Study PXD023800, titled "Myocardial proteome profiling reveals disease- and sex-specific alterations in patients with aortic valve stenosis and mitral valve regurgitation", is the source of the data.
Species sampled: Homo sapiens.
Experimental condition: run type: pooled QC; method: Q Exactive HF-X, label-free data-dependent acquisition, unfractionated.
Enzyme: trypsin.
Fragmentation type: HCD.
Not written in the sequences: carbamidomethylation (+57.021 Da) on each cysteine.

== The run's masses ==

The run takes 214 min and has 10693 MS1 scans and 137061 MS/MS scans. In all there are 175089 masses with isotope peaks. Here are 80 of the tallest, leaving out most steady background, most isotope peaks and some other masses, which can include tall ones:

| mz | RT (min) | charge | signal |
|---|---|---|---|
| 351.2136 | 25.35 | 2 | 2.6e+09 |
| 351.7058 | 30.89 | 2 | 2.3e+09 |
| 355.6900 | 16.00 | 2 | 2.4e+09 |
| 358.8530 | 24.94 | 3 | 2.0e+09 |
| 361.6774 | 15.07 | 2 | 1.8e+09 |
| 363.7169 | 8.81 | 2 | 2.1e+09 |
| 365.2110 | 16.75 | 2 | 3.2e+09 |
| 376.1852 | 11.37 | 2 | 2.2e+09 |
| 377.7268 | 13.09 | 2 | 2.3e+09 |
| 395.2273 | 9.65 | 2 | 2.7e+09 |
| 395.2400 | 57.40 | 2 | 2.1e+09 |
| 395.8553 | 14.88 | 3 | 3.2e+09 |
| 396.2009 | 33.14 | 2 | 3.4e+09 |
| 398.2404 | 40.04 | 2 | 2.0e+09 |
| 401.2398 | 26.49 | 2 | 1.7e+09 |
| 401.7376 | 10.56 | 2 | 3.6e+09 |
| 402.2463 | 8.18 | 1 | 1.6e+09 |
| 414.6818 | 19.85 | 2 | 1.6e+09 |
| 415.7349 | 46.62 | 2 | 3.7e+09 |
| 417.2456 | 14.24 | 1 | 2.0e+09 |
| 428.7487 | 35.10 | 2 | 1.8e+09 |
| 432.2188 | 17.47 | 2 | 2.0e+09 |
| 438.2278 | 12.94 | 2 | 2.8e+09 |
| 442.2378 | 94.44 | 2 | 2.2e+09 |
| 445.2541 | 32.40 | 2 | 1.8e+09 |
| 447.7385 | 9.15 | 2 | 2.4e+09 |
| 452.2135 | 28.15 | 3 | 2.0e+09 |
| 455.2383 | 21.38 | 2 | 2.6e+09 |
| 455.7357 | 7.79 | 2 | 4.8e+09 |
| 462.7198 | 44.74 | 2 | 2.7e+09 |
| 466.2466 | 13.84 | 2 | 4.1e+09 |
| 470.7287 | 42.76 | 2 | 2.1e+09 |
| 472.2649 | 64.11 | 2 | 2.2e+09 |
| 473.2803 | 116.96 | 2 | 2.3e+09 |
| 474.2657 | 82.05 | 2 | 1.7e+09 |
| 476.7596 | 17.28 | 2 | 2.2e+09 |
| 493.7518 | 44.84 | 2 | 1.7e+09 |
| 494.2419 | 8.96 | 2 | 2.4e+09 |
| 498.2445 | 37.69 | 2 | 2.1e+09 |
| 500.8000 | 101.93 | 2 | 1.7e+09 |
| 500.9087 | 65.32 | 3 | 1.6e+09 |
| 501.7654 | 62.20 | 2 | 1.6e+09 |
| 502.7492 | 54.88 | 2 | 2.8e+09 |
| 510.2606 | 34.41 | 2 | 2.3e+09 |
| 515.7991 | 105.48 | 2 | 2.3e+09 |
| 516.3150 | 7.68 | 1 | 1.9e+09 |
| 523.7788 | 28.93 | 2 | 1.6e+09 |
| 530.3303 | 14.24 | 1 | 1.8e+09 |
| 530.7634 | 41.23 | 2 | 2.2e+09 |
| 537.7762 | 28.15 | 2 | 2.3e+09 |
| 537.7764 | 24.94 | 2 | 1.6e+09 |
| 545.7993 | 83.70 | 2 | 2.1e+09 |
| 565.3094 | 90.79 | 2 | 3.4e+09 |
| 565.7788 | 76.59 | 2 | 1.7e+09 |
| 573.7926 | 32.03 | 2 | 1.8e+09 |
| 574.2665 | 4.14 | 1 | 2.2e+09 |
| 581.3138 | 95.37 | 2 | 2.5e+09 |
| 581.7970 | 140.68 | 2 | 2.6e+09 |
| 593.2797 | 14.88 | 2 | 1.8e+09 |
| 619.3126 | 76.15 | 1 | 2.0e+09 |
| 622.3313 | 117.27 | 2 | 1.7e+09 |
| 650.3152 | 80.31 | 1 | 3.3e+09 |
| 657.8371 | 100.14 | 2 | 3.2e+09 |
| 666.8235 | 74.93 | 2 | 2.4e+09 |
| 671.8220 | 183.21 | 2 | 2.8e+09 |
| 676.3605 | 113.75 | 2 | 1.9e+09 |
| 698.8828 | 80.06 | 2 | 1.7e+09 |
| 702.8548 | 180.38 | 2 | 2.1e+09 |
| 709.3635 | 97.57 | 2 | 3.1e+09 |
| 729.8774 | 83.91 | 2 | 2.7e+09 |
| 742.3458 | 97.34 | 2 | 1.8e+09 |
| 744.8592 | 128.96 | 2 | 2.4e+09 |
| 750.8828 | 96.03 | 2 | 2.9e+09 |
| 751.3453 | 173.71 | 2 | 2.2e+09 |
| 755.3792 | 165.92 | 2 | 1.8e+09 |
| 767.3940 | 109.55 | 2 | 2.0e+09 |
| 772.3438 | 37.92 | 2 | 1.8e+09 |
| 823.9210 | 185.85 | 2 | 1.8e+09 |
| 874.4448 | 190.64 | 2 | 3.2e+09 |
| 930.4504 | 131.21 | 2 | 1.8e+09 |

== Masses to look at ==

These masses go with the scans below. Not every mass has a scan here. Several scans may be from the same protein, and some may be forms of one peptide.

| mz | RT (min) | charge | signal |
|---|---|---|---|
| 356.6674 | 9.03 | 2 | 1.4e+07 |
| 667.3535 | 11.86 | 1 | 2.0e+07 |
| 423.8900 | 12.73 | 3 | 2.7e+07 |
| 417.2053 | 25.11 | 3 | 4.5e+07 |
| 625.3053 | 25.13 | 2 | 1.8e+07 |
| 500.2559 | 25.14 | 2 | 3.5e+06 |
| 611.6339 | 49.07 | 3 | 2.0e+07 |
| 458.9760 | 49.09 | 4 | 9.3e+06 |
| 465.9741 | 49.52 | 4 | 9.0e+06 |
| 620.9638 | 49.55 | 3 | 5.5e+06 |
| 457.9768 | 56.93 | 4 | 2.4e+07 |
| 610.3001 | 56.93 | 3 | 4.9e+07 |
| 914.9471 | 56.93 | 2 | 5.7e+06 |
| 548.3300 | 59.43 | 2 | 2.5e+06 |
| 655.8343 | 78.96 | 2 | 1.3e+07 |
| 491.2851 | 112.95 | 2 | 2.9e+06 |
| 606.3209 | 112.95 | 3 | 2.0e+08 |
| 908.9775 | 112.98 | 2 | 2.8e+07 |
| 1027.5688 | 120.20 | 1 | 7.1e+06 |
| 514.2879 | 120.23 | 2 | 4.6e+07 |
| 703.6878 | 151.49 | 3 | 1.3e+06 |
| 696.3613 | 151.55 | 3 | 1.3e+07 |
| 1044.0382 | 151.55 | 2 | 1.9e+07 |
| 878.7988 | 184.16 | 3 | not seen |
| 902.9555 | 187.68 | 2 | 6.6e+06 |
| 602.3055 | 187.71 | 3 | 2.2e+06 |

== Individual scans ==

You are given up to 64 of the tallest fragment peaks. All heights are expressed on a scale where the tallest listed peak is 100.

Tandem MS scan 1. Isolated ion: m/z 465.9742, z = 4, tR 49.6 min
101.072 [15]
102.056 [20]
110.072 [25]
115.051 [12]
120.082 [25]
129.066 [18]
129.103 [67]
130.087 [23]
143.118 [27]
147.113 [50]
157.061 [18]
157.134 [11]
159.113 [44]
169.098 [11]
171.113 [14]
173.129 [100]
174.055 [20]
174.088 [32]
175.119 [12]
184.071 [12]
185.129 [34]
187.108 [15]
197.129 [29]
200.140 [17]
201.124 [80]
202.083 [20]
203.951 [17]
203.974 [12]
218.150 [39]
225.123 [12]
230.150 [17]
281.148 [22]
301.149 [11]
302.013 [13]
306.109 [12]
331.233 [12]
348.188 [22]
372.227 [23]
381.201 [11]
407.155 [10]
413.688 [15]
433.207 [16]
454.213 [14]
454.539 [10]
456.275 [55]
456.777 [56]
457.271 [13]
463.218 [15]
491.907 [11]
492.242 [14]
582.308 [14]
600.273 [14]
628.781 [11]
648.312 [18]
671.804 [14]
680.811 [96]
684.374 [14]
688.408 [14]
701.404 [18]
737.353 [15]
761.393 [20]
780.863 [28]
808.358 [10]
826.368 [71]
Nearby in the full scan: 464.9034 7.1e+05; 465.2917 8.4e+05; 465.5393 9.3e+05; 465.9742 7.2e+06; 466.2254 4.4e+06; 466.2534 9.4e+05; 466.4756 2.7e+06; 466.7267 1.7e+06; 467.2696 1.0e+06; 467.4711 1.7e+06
Potential peptides:
* NSVSLSW[+31.9898]TKPEHDGGSK (prob. 85%)
* anything else (prob. 15%)
Source protein: Titin (TTN, Q8WZ42)
Identified fragments:
102.056  Imm-E
110.072  Imm-H
129.103  y1-H2O
130.087  y1-NH3
147.113  y1
174.088  a2
184.071  b2-H2O
202.083  b2
301.149  b3
348.188  y4
407.155  int. SW[+31.9898]T
413.688  y8^2
454.213  y12^3
463.218  y5
491.907  y13^3
492.242  y13^3 isotope
600.273  y6
628.781  y11-NH3^2
671.804  y12-H2O^2
680.811  y12^2
737.353  y13^2
780.863  y14^2
808.358  y8-H2O
826.368  y8

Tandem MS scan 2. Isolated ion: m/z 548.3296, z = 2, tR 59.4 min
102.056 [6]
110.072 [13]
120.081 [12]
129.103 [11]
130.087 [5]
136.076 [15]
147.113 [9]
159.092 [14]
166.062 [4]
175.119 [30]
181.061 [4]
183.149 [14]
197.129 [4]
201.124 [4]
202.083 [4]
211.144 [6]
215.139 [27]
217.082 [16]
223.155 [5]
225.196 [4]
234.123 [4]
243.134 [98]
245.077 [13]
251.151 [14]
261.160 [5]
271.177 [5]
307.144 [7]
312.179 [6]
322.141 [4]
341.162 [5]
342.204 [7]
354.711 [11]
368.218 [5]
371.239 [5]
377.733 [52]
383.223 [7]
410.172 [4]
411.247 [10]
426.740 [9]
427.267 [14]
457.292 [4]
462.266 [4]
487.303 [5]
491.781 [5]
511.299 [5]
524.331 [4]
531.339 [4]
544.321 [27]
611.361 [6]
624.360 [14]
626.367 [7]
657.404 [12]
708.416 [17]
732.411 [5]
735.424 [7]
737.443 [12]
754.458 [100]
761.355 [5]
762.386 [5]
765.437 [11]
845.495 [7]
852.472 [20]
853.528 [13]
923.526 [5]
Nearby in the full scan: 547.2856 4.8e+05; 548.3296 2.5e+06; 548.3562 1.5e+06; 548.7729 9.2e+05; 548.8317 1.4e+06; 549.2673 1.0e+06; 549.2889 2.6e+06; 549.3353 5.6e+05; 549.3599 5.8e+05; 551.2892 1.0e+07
Potential peptides:
* IEVPISGRPK (prob. 99%)
Source protein: Titin (TTN, Q8WZ42)
Identified fragments:
102.056  Imm-E
129.103  y1-H2O
130.087  y1-NH3
147.113  y1
183.149  int. PI-CO
197.129  int. VP
201.124  int. IS
211.144  int. PI
215.139  a2
243.134  b2
342.204  b3
377.733  y7^2
427.267  y8^2
457.292  y4
511.299  int. PISGR
544.321  y5
657.404  y6
754.458  y7
853.528  y8

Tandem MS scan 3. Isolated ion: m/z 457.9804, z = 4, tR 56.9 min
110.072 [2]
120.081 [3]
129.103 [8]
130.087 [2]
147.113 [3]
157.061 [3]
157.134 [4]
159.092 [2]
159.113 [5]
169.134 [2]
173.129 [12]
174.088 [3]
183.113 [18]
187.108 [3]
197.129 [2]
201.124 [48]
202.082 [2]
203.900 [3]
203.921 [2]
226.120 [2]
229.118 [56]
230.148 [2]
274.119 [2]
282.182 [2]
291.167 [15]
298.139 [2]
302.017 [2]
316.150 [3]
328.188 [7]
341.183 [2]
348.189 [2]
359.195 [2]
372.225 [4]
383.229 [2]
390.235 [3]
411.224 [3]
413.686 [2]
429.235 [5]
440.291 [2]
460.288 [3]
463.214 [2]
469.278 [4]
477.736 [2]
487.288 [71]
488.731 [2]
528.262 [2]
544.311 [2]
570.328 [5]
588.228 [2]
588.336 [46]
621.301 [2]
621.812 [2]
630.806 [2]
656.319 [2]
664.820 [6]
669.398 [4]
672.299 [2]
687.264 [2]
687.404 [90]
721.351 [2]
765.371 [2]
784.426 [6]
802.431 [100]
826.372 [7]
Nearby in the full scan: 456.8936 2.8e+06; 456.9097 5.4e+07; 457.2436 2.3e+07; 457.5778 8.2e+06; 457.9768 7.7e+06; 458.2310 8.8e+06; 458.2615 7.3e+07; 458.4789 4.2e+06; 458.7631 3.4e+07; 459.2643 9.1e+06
Against scan 1, the neutral mass is about 31.98 Da lighter. Shared peaks include that scan's b2, y1, y4, y5, y8 and y8^2. Shifted by that mass, divided by the ion's charge: that scan's y12^2 to 664.820, y13^2 to 721.351.
Potential peptides:
* NSVSLSWTKPEHDGGSK (prob. 90%)
Source protein: Titin (TTN, Q8WZ42)
Identified fragments:
110.072  Imm-H
129.103  y1-H2O
130.087  y1-NH3
147.113  y1
159.092  Imm-W
174.088  a2
202.082  b2
291.167  y3
348.189  y4
413.686  y8^2
463.214  y5
477.736  y9^2
528.262  y10^2
621.301  y11^2
664.820  y12^2
721.351  y13^2
826.372  y8
Another precursor seems to contribute: IDVTPVGSK, charge 2, m/z 458.26; its peaks: b2 229.118, b3 328.188, y4 390.235, b4 429.235, y5 487.288, y6 588.336, y7 687.404, y8 802.431

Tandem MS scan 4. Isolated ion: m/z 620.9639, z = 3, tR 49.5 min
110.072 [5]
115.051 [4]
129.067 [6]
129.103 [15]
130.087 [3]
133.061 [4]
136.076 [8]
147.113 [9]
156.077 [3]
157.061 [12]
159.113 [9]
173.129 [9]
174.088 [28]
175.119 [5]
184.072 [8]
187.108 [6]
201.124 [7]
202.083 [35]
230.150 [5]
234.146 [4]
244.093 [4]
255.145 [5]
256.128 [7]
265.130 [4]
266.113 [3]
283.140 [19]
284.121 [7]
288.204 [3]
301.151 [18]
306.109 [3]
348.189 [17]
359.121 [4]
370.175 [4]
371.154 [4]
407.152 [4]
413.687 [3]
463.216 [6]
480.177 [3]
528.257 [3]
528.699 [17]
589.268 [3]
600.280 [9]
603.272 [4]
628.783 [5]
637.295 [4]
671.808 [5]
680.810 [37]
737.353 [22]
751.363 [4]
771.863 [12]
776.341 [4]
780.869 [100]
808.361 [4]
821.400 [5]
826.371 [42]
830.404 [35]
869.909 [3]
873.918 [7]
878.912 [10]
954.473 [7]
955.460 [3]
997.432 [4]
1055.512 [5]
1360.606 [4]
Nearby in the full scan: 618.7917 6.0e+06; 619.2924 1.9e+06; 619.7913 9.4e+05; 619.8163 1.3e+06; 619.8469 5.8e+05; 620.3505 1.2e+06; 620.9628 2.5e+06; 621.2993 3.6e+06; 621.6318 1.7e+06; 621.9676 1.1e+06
The same neutral mass as scan 1, at another charge and at about the same time. Recurring here: that scan's y4, y5, y6, y8, y8^2, y12^2, y13^2 and y14^2.
Potential peptides:
* NSVSLSW[+31.9898]TKPEHDGGSK (prob. 90%)
Source protein: Titin (TTN, Q8WZ42)
Identified fragments:
110.072  Imm-H
115.051  int. GG
129.103  y1-H2O
130.087  y1-NH3
147.113  y1
159.113  int. SV-CO
173.129  int. SL-CO
174.088  a2
184.072  b2-H2O
187.108  int. SV
201.124  int. SL
202.083  b2
230.150  int. TK
234.146  y2
283.140  b3-H2O
301.151  b3
306.109  int. SW[+31.9898]
348.189  y4
370.175  b4-H2O
371.154  b4-NH3
413.687  y8^2
463.216  y5
528.257  y10^2
600.280  y6
628.783  y11-NH3^2
637.295  y11^2
671.808  y12-H2O^2
680.810  y12^2
737.353  y13^2
771.863  y14-H2O^2
780.869  y14^2
808.361  y8-H2O
821.400  y15-H2O^2
826.371  y8
830.404  y15^2
873.918  y16^2
954.473  y9
1055.512  y10
1360.606  y12

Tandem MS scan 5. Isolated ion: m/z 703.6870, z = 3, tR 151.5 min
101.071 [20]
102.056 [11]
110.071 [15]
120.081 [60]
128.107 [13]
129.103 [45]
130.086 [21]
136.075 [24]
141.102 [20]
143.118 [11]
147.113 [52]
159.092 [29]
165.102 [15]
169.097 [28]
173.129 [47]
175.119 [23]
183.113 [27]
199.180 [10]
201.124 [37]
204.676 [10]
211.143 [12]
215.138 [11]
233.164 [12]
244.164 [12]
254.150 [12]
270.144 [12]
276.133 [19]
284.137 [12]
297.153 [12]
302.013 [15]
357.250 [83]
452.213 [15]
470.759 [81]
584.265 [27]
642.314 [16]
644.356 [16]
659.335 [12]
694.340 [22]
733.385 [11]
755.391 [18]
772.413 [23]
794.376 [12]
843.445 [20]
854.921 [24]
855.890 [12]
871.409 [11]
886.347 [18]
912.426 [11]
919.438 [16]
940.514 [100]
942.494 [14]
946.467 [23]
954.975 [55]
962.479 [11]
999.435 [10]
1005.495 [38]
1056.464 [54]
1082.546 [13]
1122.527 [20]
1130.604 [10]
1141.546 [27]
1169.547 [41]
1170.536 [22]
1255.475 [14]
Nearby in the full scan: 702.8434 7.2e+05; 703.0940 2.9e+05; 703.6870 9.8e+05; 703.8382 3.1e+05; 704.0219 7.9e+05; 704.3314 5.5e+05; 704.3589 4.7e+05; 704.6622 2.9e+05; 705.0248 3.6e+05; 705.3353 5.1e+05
Potential peptides:
* VTAENEYGIGLPAQTADPIK plus a sodium ion in place of a proton (+21.982 Da), site not determined (prob. 90%)
Source protein: Titin (TTN, Q8WZ42)
Identified fragments:
101.071  Imm-Q
102.056  Imm-E
129.103  y1-H2O
130.086  y1-NH3
136.075  Imm-Y
141.102  int. PA-CO
147.113  y1
169.097  int. PA
173.129  a2
183.113  b2-H2O
201.124  b2
211.143  int. LP
244.164  a3
254.150  b3-H2O
297.153  int. PAQ
357.250  y3
470.759  y9^2
584.265  int. PAQTAD
644.356  y6
755.391  y7-NH3
772.413  y7
843.445  y8
854.921  y16^2
886.347  b8
919.438  y17^2
940.514  y9
946.467  y18-NH3^2
954.975  y18^2
999.435  b9
1005.495  y19^2
1056.464  b10
1141.546  a11
1169.547  b11

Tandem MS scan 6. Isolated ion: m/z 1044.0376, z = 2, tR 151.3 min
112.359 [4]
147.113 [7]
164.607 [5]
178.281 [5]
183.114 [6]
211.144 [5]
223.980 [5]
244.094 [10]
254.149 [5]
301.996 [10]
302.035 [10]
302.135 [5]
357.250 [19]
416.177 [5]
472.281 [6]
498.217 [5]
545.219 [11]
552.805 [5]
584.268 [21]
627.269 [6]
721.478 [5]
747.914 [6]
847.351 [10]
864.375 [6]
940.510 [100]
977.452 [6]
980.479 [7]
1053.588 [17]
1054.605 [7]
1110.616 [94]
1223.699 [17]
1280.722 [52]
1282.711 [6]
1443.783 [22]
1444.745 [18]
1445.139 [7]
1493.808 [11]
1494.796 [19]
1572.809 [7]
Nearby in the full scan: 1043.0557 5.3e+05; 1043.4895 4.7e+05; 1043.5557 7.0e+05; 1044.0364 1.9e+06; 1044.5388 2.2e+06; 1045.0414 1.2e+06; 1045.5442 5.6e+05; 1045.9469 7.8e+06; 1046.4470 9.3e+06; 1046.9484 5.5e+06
Relative to scan 5, this peptide measures about 21.98 Da lighter. Shared peaks include that scan's y1, y3 and y9. Moved by the same mass: scan 5's b8 to 864.375, b9 to 977.452.
Potential peptides:
* VTAENEYGIGLPAQTADPIK (prob. 99%)
Source protein: Titin (TTN, Q8WZ42)
Identified fragments:
147.113  y1
183.114  b2-H2O
211.144  int. LP
244.094  int. EN
254.149  b3-H2O
302.135  int. TAE
357.250  y3
416.177  int. TAEN
472.281  y4
498.217  b5-NH3
584.268  int. PAQTAD
847.351  b8-NH3
864.375  b8
940.510  y9
977.452  b9
1053.588  y10
1110.616  y11
1223.699  y12
1280.722  y13
1443.783  y14

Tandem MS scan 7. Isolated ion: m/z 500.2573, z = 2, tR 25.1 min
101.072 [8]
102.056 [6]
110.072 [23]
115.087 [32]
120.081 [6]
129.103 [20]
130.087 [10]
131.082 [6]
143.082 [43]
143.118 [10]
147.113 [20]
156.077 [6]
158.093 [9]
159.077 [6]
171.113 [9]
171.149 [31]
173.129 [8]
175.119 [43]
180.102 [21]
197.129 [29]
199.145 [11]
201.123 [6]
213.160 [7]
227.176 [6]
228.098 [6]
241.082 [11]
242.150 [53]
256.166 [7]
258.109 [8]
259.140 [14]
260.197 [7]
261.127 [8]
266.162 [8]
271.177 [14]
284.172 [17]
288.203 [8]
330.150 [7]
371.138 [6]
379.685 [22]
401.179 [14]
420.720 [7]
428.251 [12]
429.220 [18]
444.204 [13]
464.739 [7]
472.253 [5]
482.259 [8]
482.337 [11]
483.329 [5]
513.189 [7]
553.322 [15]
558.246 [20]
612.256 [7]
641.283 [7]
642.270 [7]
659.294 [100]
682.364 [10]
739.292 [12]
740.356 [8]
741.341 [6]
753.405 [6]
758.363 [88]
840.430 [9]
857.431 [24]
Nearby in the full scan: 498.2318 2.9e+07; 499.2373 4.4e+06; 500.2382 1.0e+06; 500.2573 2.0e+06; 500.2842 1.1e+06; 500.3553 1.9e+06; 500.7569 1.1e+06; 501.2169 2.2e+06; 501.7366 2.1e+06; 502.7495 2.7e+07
Potential peptides:
* AAVVTNCHK (prob. 99%)
Source protein: Titin (TTN, Q8WZ42)
Identified fragments:
110.072  Imm-H
115.087  a2
129.103  y1-H2O
130.087  y1-NH3
143.082  b2
143.118  int. AV-CO
147.113  y1
171.113  int. AV
171.149  int. VV-CO
173.129  int. VT-CO
199.145  int. VV
201.123  int. VT
242.150  b3
266.162  y2-H2O
284.172  y2
330.150  y5^2
379.685  y6^2
429.220  y7^2
444.204  y3
464.739  y8^2
513.189  int. TNCH
558.246  y4
641.283  y5-H2O
642.270  y5-NH3
659.294  y5
740.356  y6-H2O
741.341  y6-NH3
758.363  y6
857.431  y7

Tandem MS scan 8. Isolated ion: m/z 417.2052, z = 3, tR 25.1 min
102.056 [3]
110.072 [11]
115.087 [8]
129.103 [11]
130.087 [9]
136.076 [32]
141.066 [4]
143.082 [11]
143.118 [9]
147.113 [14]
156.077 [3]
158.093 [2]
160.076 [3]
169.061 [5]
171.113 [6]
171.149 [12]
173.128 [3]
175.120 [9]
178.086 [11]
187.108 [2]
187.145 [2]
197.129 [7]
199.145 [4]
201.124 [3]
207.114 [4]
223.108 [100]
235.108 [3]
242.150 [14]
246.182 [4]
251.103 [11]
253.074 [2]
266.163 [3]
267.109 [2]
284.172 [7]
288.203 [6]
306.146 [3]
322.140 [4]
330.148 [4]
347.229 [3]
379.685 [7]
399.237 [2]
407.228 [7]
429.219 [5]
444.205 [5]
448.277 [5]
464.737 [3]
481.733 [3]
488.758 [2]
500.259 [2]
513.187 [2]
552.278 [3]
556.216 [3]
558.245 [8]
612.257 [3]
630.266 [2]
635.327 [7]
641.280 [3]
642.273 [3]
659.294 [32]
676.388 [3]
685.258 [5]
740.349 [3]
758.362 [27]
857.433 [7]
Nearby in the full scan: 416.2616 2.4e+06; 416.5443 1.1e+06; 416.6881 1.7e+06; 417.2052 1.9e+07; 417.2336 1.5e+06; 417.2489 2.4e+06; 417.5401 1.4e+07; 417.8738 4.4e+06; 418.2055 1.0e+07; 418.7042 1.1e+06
Against scan 7, the neutral mass is about 250.09 Da heavier. Shared peaks include scan 7's y4, y5, y5^2, y6, y6^2, y7, y7^2 and y8^2.
Potential peptides:
* SYAAVVTNCHK (prob. 99%)
Source protein: Titin (TTN, Q8WZ42)
Identified fragments:
110.072  Imm-H
115.087  int. AA-CO
129.103  y1-H2O
130.087  y1-NH3
136.076  Imm-Y
143.082  int. AA
143.118  int. AV-CO
147.113  y1
171.113  int. AV
171.149  int. VV-CO
173.128  int. VT-CO
199.145  int. VV
201.124  int. VT
207.114  int. YA-CO
223.108  a2
235.108  int. YA
242.150  int. AAV
251.103  b2
266.163  y2-H2O
284.172  y2
306.146  int. YAA
322.140  b3
330.148  y5^2
379.685  y6^2
429.219  y7^2
444.205  y3
464.737  y8^2
500.259  y9^2
513.187  int. TNCH
558.245  y4
641.280  y5-H2O
642.273  y5-NH3
659.294  y5
740.349  y6-H2O
758.362  y6
857.433  y7

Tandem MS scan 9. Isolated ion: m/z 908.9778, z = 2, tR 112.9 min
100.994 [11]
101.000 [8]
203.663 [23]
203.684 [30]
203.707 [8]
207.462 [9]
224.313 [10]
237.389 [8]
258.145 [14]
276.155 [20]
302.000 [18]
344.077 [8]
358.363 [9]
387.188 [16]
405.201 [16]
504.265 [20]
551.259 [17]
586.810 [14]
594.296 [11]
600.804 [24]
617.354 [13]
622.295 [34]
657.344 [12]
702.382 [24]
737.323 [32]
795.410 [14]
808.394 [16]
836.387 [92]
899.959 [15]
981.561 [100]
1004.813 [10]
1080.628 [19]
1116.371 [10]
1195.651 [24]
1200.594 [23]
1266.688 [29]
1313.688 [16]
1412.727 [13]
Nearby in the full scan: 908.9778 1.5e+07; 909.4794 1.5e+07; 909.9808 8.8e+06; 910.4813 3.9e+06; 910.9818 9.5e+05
Potential peptides:
* AGVGEHADVPGPIIVEEK (prob. 99%)
Source protein: Titin (TTN, Q8WZ42)
Identified fragments:
258.145  y2-H2O
276.155  y2
387.188  y3-H2O
405.201  y3
504.265  y4
551.259  b6
594.296  a7
600.804  b13^2
617.354  y5
622.295  b7
657.344  b14^2
702.382  y13^2
737.323  b8
795.410  y15^2
808.394  a9
836.387  b9
899.959  prec-H2O^2
981.561  y9
1080.628  y10
1195.651  y11
1200.594  b13
1266.688  y12
1313.688  b14

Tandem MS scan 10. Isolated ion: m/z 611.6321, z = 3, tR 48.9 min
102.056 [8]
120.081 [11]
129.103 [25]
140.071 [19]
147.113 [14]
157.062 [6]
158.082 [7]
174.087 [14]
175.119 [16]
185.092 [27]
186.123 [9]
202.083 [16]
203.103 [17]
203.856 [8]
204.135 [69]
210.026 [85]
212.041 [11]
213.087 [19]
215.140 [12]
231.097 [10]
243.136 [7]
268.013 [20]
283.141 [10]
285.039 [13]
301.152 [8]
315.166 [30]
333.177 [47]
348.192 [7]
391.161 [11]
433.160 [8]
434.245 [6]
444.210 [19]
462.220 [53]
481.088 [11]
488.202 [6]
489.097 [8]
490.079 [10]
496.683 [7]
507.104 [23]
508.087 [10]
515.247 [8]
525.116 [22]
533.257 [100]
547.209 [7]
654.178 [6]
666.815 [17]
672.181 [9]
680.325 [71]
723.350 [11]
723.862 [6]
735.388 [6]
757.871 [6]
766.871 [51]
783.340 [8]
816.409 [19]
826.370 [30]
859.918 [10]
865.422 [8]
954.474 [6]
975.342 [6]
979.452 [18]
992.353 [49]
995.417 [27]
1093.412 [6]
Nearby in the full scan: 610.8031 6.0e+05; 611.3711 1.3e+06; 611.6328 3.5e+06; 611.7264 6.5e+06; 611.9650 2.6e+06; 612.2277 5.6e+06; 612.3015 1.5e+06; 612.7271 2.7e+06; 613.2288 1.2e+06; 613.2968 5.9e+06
Relative to scan 3, this peptide measures about 3.98 Da heavier. The peaks in common include that scan's b2, y1, y4 and y8. Moved by the same mass, divided by the ion's charge: scan 3's y12^2 to 666.815, y13^2 to 723.350.
Potential peptides:
* NSVSLSW[+3.9949]TKPEHDGGSK (prob. 85%)
* anything else (prob. 15%)
Source protein: Titin (TTN, Q8WZ42)
Identified fragments:
102.056  Imm-E
129.103  y1-H2O
147.113  y1
174.087  a2
202.083  b2
283.141  b3-H2O
301.152  b3
348.192  y4
666.815  y12^2
723.350  y13^2
757.871  y14-H2O^2
766.871  y14^2
816.409  y15^2
826.370  y8
859.918  y16^2
954.474  y9

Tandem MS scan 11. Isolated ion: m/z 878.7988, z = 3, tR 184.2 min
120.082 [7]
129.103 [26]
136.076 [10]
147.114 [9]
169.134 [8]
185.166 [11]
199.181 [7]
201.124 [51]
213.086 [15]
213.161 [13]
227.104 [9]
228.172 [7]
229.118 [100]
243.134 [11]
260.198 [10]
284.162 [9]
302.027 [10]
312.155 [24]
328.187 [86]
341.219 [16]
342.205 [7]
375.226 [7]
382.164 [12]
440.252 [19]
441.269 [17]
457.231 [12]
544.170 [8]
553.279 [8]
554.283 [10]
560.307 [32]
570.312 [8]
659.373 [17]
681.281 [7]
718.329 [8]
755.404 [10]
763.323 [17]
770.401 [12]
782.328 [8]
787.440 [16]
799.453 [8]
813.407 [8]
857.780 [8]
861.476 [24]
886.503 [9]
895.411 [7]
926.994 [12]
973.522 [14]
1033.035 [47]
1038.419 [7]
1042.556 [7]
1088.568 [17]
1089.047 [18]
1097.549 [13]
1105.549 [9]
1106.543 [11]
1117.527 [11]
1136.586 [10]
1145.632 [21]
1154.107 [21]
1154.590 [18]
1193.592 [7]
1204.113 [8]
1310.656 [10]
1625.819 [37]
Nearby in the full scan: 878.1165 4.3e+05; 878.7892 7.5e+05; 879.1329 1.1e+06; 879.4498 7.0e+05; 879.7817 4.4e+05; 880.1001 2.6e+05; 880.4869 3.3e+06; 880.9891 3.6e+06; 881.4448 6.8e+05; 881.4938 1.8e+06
Potential peptides:
* DLVIEPDVKPAFSSYSVQVGQDLK (prob. 99%)
Source protein: Titin (TTN, Q8WZ42)
Identified fragments:
120.082  Imm-F
129.103  y1-H2O
136.076  Imm-Y
147.114  y1
185.166  int. LV-CO
201.124  a2
213.086  int. PD
213.161  int. LV
227.104  int. EP
228.172  int. VK
229.118  b2
243.134  int. IE
260.198  y2
312.155  int. PDV
328.187  b3
342.205  int. VIE
375.226  y3
440.252  int. PDVK
441.269  b4
560.307  y5
570.312  b5
659.373  y6
770.401  y7-NH3
787.440  y7
813.407  y15^2
886.503  y8
926.994  y17^2
973.522  y9
1033.035  y19^2
1088.568  y20-H2O^2
1089.047  y20-NH3^2
1097.549  y20^2
1136.586  y10
1154.107  y21^2
1310.656  y12
1625.819  y15

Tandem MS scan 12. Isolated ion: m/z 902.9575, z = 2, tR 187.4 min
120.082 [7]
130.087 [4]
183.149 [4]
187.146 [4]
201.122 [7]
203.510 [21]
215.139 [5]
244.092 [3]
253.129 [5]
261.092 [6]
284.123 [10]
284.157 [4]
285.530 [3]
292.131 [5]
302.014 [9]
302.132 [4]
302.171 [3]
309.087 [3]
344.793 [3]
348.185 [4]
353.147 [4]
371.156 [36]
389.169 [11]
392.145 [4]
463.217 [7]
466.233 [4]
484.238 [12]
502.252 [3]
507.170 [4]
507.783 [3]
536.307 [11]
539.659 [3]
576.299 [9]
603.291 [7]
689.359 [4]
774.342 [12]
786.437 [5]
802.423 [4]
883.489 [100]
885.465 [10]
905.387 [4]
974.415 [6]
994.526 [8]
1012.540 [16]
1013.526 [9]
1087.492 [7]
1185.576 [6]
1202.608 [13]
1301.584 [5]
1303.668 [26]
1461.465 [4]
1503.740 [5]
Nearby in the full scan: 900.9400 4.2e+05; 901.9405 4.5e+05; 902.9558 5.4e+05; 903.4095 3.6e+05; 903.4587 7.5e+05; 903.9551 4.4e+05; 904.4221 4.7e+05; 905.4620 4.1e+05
Potential peptides:
* DSVSITW[+3.9949]EPPLLDGGSK (prob. 90%)
Source protein: Titin (TTN, Q8WZ42)
Identified fragments:
130.087  y1-NH3
187.146  int. IT-CO
201.122  int. SI
215.139  int. IT
284.123  b3-H2O
292.131  int. TW[+3.9949]
302.132  b3
302.171  int. SIT
348.185  y4
371.156  b4-H2O
389.169  b4
463.217  y5
484.238  b5-H2O
502.252  b5
536.307  int. PPLLD
576.299  y6
603.291  b6
786.437  y8
883.489  y9
994.526  y10-H2O
1012.540  y10
1185.576  y11-NH3
1202.608  y11
1303.668  y12

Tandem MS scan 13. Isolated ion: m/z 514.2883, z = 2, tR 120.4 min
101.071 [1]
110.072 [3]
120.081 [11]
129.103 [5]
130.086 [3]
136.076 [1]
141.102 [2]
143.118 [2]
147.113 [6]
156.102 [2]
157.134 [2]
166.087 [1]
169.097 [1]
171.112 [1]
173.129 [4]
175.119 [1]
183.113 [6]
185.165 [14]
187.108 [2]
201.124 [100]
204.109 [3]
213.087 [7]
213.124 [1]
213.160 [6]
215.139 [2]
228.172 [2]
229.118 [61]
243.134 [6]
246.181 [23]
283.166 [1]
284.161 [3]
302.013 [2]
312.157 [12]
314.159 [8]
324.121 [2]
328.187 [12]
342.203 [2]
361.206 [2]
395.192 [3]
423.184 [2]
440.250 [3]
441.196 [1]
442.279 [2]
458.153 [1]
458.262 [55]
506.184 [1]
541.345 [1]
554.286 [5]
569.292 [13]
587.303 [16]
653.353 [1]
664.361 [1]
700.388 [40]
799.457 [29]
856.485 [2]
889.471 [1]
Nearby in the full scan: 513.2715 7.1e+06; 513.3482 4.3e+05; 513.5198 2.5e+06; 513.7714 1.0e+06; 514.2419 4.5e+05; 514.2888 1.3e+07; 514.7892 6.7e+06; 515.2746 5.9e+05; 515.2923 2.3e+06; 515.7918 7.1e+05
Compared with scan 11, the neutral mass is about 1606.81 Da lighter. Shared peaks include that scan's b2, b3 and y1.
Potential peptides:
* DLVIEPDVK (prob. 99%)
Source protein: Titin (TTN, Q8WZ42)
Identified fragments:
129.103  y1-H2O
130.086  y1-NH3
147.113  y1
185.165  int. LV-CO
201.124  a2
213.087  int. PD
213.160  int. LV
215.139  int. IE-CO
228.172  y2-H2O
229.118  b2
243.134  int. IE
246.181  y2
312.157  int. PDV
328.187  b3
342.203  int. VIE
361.206  y3
440.250  y4-H2O
441.196  int. EPDV
458.262  y4
569.292  y5-H2O
587.303  y5
700.388  y6
799.457  y7

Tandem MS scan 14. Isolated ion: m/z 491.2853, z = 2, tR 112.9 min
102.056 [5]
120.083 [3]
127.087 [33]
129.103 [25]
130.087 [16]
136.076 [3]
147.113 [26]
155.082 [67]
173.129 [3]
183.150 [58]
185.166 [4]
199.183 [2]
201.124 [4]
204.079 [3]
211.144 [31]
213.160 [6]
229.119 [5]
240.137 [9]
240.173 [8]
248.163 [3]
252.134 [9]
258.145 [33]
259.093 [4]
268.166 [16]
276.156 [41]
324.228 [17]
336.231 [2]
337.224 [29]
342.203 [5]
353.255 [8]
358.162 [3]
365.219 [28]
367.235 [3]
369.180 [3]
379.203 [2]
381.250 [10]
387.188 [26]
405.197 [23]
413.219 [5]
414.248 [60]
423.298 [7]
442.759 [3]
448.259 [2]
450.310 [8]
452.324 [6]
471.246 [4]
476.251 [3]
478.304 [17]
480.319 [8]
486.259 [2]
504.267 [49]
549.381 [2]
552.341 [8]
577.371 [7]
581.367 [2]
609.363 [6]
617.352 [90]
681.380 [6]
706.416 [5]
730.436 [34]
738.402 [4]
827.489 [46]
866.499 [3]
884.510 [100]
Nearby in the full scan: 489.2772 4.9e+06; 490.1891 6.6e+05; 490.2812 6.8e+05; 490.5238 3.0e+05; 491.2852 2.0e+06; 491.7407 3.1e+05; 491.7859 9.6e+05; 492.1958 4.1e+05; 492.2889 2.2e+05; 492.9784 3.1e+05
Against scan 9, the neutral mass is about 835.38 Da lighter. The two peak together, so the shorter may have broken off the longer in the ion source. Recurring here: scan 9's y2, y3, y4 and y5. Moved by the same mass: scan 9's b13 to 365.219 (b4 here), b14 to 478.304 (b5 here).
Potential peptides:
* PGPIIVEEK (prob. 99%)
Source protein: Titin (TTN, Q8WZ42)
Identified fragments:
102.056  Imm-E
127.087  a2
129.103  y1-H2O
130.087  y1-NH3
147.113  y1
155.082  b2
183.150  int. PI-CO
185.166  int. IV-CO
201.124  int. VE-CO
211.144  int. PI
213.160  int. IV
229.119  int. VE
252.134  b3
258.145  y2-H2O
259.093  int. EE
268.166  int. GPI
276.156  y2
324.228  int. PII
337.224  a4
342.203  int. IVE
358.162  int. VEE
365.219  b4
381.250  int. GPII
387.188  y3-H2O
405.197  y3
414.248  y7^2
423.298  int. PIIV
442.759  y8^2
450.310  a5
471.246  int. IVEE
478.304  b5
486.259  y4-H2O
504.267  y4
552.341  int. PIIVE
577.371  b6
617.352  y5
681.380  int. PIIVEE
706.416  b7
730.436  y6
827.489  y7
866.499  y8-H2O
884.510  y8

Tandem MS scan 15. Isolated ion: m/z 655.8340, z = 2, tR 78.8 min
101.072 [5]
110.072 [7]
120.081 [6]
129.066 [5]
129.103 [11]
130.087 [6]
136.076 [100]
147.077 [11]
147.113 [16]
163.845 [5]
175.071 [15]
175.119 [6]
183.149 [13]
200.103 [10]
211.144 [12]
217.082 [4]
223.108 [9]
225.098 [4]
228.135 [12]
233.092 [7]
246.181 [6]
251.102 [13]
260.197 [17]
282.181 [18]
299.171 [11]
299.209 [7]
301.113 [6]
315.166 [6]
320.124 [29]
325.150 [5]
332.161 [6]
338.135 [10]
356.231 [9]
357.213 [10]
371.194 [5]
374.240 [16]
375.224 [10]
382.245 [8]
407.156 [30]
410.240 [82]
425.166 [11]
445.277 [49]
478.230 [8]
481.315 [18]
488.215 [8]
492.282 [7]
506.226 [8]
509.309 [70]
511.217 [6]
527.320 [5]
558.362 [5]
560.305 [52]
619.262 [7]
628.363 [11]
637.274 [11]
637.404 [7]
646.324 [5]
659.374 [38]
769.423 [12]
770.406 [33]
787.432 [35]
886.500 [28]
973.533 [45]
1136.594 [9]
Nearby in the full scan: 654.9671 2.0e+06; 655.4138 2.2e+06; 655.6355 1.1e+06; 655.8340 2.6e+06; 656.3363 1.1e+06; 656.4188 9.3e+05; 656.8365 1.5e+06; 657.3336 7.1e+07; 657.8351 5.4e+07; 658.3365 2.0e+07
Relative to scan 11, the neutral mass is about 1323.72 Da lighter. The peaks in common include that scan's y2, y3, y5, y6, y7, y8, y9 and y10.
Potential peptides:
* SSYSVQVGQDLK (prob. 99%)
Source protein: Titin (TTN, Q8WZ42)
Identified fragments:
101.072  Imm-Q
129.103  y1-H2O
130.087  y1-NH3
136.076  Imm-Y
147.077  a2
147.113  y1
175.071  b2
223.108  int. SY-CO
228.135  int. VQ
233.092  int. SY-H2O
251.102  int. SY
260.197  y2
301.113  int. GQD
315.166  int. SVQ
320.124  b3-H2O
338.135  b3
357.213  y3-H2O
375.224  y3
407.156  b4-H2O
425.166  b4
478.230  int. YSVQ
506.226  b5-H2O
560.305  y5
659.374  y6
769.423  y7-H2O
770.406  y7-NH3
787.432  y7
886.500  y8
973.533  y9
1136.594  y10

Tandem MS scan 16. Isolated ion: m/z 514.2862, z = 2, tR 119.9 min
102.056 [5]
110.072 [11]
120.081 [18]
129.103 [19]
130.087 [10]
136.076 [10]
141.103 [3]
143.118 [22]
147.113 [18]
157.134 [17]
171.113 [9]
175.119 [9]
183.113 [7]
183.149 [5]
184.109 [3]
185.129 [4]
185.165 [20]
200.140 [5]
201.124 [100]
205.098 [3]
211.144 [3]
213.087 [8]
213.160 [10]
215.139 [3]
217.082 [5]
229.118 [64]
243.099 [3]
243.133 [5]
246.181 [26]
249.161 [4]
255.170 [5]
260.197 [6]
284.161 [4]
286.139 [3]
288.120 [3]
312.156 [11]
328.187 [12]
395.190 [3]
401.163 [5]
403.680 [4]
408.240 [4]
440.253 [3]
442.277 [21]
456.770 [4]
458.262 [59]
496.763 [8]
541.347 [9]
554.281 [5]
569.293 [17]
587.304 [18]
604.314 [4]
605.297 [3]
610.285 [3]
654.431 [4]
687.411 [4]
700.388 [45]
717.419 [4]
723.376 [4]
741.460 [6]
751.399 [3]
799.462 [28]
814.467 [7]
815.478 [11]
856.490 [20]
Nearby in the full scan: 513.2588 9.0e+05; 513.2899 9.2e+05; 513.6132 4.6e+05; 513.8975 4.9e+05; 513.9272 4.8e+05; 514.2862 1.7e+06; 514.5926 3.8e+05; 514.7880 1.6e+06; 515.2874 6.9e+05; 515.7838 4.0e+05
The same precursor as scan 13. Recurring here: scan 13's b2, b3, y1, y2, y4, y5, y6 and y7.
Potential peptides:
* DLVIEPDVK (prob. 99%)
Source protein: Titin (TTN, Q8WZ42)
Identified fragments:
102.056  Imm-E
129.103  y1-H2O
130.087  y1-NH3
147.113  y1
185.165  int. LV-CO
201.124  a2
213.087  int. PD
213.160  int. LV
215.139  int. IE-CO
229.118  b2
243.133  int. IE
246.181  y2
312.156  int. PDV
328.187  b3
440.253  y4-H2O
456.770  y8^2
458.262  y4
569.293  y5-H2O
587.304  y5
700.388  y6
799.462  y7

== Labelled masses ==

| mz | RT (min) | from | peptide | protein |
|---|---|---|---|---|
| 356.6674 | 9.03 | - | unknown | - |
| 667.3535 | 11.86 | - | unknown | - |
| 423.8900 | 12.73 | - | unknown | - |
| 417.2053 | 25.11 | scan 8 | SYAAVVTNCHK | TTN |
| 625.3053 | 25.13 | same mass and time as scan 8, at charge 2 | SYAAVVTNCHK | TTN |
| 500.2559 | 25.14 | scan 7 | AAVVTNCHK | TTN |
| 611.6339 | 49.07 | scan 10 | NSVSLSW[+3.9949]TKPEHDGGSK | TTN |
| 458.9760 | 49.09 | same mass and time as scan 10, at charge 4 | NSVSLSW[+3.9949]TKPEHDGGSK | TTN |
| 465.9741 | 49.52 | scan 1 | NSVSLSW[+31.9898]TKPEHDGGSK | TTN |
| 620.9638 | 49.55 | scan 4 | NSVSLSW[+31.9898]TKPEHDGGSK | TTN |
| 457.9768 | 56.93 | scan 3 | NSVSLSWTKPEHDGGSK | TTN |
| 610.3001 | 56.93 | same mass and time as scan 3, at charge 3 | NSVSLSWTKPEHDGGSK | TTN |
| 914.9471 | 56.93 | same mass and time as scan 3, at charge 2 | NSVSLSWTKPEHDGGSK | TTN |
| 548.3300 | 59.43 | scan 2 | IEVPISGRPK | TTN |
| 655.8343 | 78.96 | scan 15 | SSYSVQVGQDLK | TTN |
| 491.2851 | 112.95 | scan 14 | PGPIIVEEK | TTN |
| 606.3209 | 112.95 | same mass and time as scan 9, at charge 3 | AGVGEHADVPGPIIVEEK | TTN |
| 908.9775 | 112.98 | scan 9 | AGVGEHADVPGPIIVEEK | TTN |
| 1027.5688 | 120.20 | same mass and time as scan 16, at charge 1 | DLVIEPDVK | TTN |
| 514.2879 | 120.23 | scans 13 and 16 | DLVIEPDVK | TTN |
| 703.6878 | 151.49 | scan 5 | VTAENEYGIGLPAQTADPIK and a sodium ion in place of a proton (+21.982 Da), position not fixed by the fragments | TTN |
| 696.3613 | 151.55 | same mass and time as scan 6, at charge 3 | VTAENEYGIGLPAQTADPIK | TTN |
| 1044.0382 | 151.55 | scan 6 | VTAENEYGIGLPAQTADPIK | TTN |
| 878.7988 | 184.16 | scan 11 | DLVIEPDVKPAFSSYSVQVGQDLK | TTN |
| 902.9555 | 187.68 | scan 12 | DSVSITW[+3.9949]EPPLLDGGSK | TTN |
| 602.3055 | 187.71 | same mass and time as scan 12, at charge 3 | DSVSITW[+3.9949]EPPLLDGGSK | TTN |

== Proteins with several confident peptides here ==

- Scans 1, 2, 3, 4, 5, 6, 7, 8, 9, 10, 11, 12, 13, 14, 15 and 16: 11 peptides of Titin (TTN, Q8WZ42). These scans cover residues 23846-23863, 23975-23991, 24006-24016, 24034-24053, 24072-24088 and 24152-24185 of its 34350 residues.